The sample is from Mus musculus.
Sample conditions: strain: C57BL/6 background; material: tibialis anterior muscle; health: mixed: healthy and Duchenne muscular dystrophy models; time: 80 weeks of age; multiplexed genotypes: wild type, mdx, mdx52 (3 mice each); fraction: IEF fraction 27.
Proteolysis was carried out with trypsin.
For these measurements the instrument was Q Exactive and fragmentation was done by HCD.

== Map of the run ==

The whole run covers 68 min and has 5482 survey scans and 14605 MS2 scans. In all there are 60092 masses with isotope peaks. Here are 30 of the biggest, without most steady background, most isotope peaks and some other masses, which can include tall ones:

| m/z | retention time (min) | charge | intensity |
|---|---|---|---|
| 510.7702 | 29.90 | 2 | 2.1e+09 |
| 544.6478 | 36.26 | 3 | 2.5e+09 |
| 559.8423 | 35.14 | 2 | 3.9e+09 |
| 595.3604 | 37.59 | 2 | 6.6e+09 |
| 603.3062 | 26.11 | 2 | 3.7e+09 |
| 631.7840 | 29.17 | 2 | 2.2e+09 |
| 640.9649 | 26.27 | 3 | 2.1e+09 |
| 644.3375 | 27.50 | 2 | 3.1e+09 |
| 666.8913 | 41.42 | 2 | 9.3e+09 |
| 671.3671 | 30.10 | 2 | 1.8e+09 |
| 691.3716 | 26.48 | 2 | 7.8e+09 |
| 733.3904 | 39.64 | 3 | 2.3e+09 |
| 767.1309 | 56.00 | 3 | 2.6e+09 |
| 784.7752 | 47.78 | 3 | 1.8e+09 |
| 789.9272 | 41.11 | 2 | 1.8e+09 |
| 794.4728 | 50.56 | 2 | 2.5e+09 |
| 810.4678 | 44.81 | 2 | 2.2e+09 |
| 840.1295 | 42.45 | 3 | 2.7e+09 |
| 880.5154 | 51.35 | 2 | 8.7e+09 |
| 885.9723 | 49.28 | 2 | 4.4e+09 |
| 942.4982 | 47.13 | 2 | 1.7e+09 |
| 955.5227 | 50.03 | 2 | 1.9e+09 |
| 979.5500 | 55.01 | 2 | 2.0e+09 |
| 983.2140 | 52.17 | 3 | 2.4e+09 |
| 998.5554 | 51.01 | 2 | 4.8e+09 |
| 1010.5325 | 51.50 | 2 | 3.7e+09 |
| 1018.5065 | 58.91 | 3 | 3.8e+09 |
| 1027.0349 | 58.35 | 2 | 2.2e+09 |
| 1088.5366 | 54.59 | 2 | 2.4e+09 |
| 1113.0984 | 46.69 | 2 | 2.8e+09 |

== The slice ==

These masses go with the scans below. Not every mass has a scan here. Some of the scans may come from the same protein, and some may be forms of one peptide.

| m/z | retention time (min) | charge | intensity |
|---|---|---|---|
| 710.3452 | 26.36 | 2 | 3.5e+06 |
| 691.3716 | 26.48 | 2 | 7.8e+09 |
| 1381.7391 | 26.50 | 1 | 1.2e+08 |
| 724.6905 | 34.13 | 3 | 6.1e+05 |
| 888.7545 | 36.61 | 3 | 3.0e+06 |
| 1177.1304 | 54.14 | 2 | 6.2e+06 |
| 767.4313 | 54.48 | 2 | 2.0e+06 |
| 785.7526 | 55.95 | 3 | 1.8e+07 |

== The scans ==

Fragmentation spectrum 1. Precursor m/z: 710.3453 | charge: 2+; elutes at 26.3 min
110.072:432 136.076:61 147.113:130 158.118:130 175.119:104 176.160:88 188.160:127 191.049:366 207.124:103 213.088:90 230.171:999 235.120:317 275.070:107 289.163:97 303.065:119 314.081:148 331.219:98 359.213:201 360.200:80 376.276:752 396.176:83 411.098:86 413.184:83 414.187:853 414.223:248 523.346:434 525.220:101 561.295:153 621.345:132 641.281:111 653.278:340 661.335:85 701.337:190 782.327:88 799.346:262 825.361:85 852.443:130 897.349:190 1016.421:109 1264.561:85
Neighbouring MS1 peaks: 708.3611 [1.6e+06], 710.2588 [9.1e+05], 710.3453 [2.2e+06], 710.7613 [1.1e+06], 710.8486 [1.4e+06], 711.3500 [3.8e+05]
Proposed peptide: not identified

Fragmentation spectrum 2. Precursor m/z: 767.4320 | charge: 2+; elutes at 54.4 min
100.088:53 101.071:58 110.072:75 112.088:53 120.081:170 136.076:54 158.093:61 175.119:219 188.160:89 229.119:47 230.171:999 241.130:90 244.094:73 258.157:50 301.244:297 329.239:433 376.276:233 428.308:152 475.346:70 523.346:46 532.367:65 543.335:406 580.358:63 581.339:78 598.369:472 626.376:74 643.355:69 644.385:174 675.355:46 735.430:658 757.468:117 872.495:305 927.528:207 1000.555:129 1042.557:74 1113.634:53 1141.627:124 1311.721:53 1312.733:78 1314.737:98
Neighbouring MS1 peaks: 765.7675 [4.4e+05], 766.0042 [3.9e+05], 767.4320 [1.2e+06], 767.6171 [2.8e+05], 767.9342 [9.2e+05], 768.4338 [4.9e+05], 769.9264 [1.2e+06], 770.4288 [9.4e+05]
Proposed peptide: (tmt)-VVDTIDQLVM(ox)R - almost certain
From: SURP and G-patch domain-containing protein 2 (Sugp2, Q8CH09)
Peaks accounted for:
y1 +R	175.119
b1 +(tmt)-V	329.239
b2 +V	428.308
b3 +D	543.335
b4 +T	644.385
b5 +I	757.468
b6 +D	872.495
b7 +Q	1000.555
b8 +L	1113.634
y1-17	158.093
y2-64	258.157
y5-64	598.369
y8-64	927.528
y9-64	1042.557
y10-64	1141.627
b4-18	626.376
a1	301.244
prec-64^2	735.430
immonium Q	101.071
immonium R-17	112.088
intact tag	230.171

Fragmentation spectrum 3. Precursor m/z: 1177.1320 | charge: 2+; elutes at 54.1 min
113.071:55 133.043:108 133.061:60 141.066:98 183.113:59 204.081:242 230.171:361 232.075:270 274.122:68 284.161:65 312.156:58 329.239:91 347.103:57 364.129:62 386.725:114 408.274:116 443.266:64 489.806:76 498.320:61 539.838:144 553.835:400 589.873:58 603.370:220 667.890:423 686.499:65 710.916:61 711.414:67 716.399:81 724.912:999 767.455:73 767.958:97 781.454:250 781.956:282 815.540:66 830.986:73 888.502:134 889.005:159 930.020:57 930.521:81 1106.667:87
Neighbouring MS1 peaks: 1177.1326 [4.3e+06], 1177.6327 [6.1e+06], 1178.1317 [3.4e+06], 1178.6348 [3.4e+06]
Proposed peptide: (tmt)-VK(tmt)EYQVENIVDTLC(cam)AN - almost certain
From: Cullin-associated NEDD8-dissociated protein 2 (Cand2, Q6ZQ73)
Peaks accounted for:
y1 +N	133.061
y3 +C(cam)A	364.129
b1 +(tmt)-V	329.239
b2 +K(tmt)	686.499
b3 +E	815.540
b5 +YQ	1106.667
b8^2 +VEN	724.912
b9^2 +I	781.454
b10^2 +V	830.986
b11^2 +D	888.502
y3-17	347.103
b8-17^2	716.399
b12-18^2	930.020
b12-17^2	930.521
immonium C(cam)	133.043
intact tag	230.171
b9^2 isotope	781.956
b11^2 isotope	889.005

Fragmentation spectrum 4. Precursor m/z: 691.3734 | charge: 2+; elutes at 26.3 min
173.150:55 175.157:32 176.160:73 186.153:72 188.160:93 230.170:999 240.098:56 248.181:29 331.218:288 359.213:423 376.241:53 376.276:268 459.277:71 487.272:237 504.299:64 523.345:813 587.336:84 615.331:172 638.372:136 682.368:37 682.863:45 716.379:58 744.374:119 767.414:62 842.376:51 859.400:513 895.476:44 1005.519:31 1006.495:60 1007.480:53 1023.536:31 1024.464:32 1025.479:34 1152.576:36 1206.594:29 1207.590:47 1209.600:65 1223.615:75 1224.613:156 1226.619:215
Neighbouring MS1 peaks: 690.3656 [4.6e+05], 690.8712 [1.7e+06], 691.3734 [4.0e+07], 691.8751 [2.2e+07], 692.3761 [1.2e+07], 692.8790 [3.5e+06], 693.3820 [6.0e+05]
Proposed peptide: (tmt)-EQQEDFK(tmt) - almost certain
From: Myosin light chain 1/3, skeletal muscle isoform (Myl1, P05977)
Peaks accounted for:
y1 +K(tmt)	376.276
y2 +F	523.345
y3 +D	638.372
y4 +E	767.414
y5 +Q	895.476
y6 +Q	1023.536
b1 +(tmt)-E	359.213
b2 +Q	487.272
b3 +Q	615.331
b4 +E	744.374
b5 +D	859.400
y6-18	1005.519
b5-17	842.376
a1	331.218
a2	459.277
a3	587.336
a4	716.379
prec-18^2	682.368
prec-17^2	682.863
intact tag	230.170

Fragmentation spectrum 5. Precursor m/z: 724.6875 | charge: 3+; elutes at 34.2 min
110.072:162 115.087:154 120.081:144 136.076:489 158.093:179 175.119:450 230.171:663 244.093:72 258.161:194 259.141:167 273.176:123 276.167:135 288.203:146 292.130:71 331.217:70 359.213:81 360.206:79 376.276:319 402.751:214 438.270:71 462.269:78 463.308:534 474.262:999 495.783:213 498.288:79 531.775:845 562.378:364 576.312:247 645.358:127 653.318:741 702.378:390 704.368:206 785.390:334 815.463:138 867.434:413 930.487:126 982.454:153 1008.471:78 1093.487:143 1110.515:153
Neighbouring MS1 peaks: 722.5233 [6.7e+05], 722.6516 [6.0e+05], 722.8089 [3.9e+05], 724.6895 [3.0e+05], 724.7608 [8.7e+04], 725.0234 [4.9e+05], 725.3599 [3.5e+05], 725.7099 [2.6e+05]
Proposed peptide: (tmt)-ERFGIDDQDYQNSVTR - almost certain
From: Phosphatidylinositol 5-phosphate 4-kinase type-2 beta (Pip4k2b, Q80XI4)
Peaks accounted for:
y1 +R	175.119
y2 +T	276.167
y4 +SV	462.269
y5 +N	576.312
y6 +Q	704.368
y7 +Y	867.434
y8 +D	982.454
y9 +Q	1110.515
b1 +(tmt)-E	359.213
b2^2 +R	258.161
b4^2 +FG	360.206
b6^2 +ID	474.262
b7^2 +D	531.775
b9^2 +QD	653.318
y1-17	158.093
y2-17	259.141
y9-17	1093.487
b2-17	498.288
b3-17	645.358
b4-17	702.378
b5-17	815.463
b6-17	930.487
a1	331.217
int DQ	244.093
int YQ	292.130
immonium F	120.081
immonium Y	136.076
intact tag	230.171

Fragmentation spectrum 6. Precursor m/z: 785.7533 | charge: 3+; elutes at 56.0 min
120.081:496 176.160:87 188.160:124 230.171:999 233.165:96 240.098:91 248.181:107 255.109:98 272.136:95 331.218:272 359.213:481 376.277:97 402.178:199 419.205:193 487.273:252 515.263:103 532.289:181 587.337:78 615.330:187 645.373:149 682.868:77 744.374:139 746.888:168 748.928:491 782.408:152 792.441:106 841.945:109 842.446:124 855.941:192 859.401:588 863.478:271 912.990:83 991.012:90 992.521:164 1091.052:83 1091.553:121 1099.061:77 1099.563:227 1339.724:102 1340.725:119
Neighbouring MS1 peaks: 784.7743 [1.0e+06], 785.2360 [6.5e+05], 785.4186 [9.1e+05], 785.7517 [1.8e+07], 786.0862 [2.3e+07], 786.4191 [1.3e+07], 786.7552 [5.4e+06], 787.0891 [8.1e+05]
Compared with scan 4, the neutral mass is about 973.51 Da heavier. Shared peaks include that scan's b1, b2, b3, b4 and b5.
Proposed peptide: (tmt)-EQQEDFK(tmt)EAFLLFD(-h2o)R - highly likely
From: Myosin light chain 1/3, skeletal muscle isoform (Myl1, P05977)
Peaks accounted for:
y2 +D(-h2o)R	272.136
y3 +F	419.205
y4 +L	532.289
y5 +L	645.373
y6 +F	792.441
y7 +A	863.478
y8 +E	992.521
y10^2 +FK(tmt)	748.928
b1 +(tmt)-E	359.213
b2 +Q	487.273
b3 +Q	615.330
b4 +E	744.374
b5 +D	859.401
b8^2 +FK(tmt)E	746.888
b9^2 +A	782.408
b10^2 +F	855.941
y2-17	255.109
y3-17	402.178
y4-17	515.263
a1	331.218
a3	587.337
immonium F	120.081
intact tag	230.171

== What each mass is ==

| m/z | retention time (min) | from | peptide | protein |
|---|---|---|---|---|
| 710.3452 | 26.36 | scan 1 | unknown | - |
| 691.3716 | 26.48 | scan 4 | (tmt)-EQQEDFK(tmt) | Myl1 |
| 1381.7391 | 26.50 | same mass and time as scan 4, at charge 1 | (tmt)-EQQEDFK(tmt) | Myl1 |
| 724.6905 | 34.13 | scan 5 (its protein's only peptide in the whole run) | (tmt)-ERFGIDDQDYQNSVTR | Pip4k2b (rests on one peptide) |
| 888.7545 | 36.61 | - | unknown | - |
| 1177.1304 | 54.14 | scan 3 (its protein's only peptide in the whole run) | (tmt)-VK(tmt)EYQVENIVDTLC(cam)AN | Cand2 (rests on one peptide) |
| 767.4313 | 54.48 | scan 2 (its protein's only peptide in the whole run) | (tmt)-VVDTIDQLVM(ox)R | Sugp2 (rests on one peptide) |
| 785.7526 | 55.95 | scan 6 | (tmt)-EQQEDFK(tmt)EAFLLFD(-h2o)R | Myl1 |

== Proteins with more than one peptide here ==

- Scans 4 and 6: 2 peptides of Myosin light chain 1/3, skeletal muscle isoform (Myl1, P05977). These scans cover residues 44-58 of its 188 residues.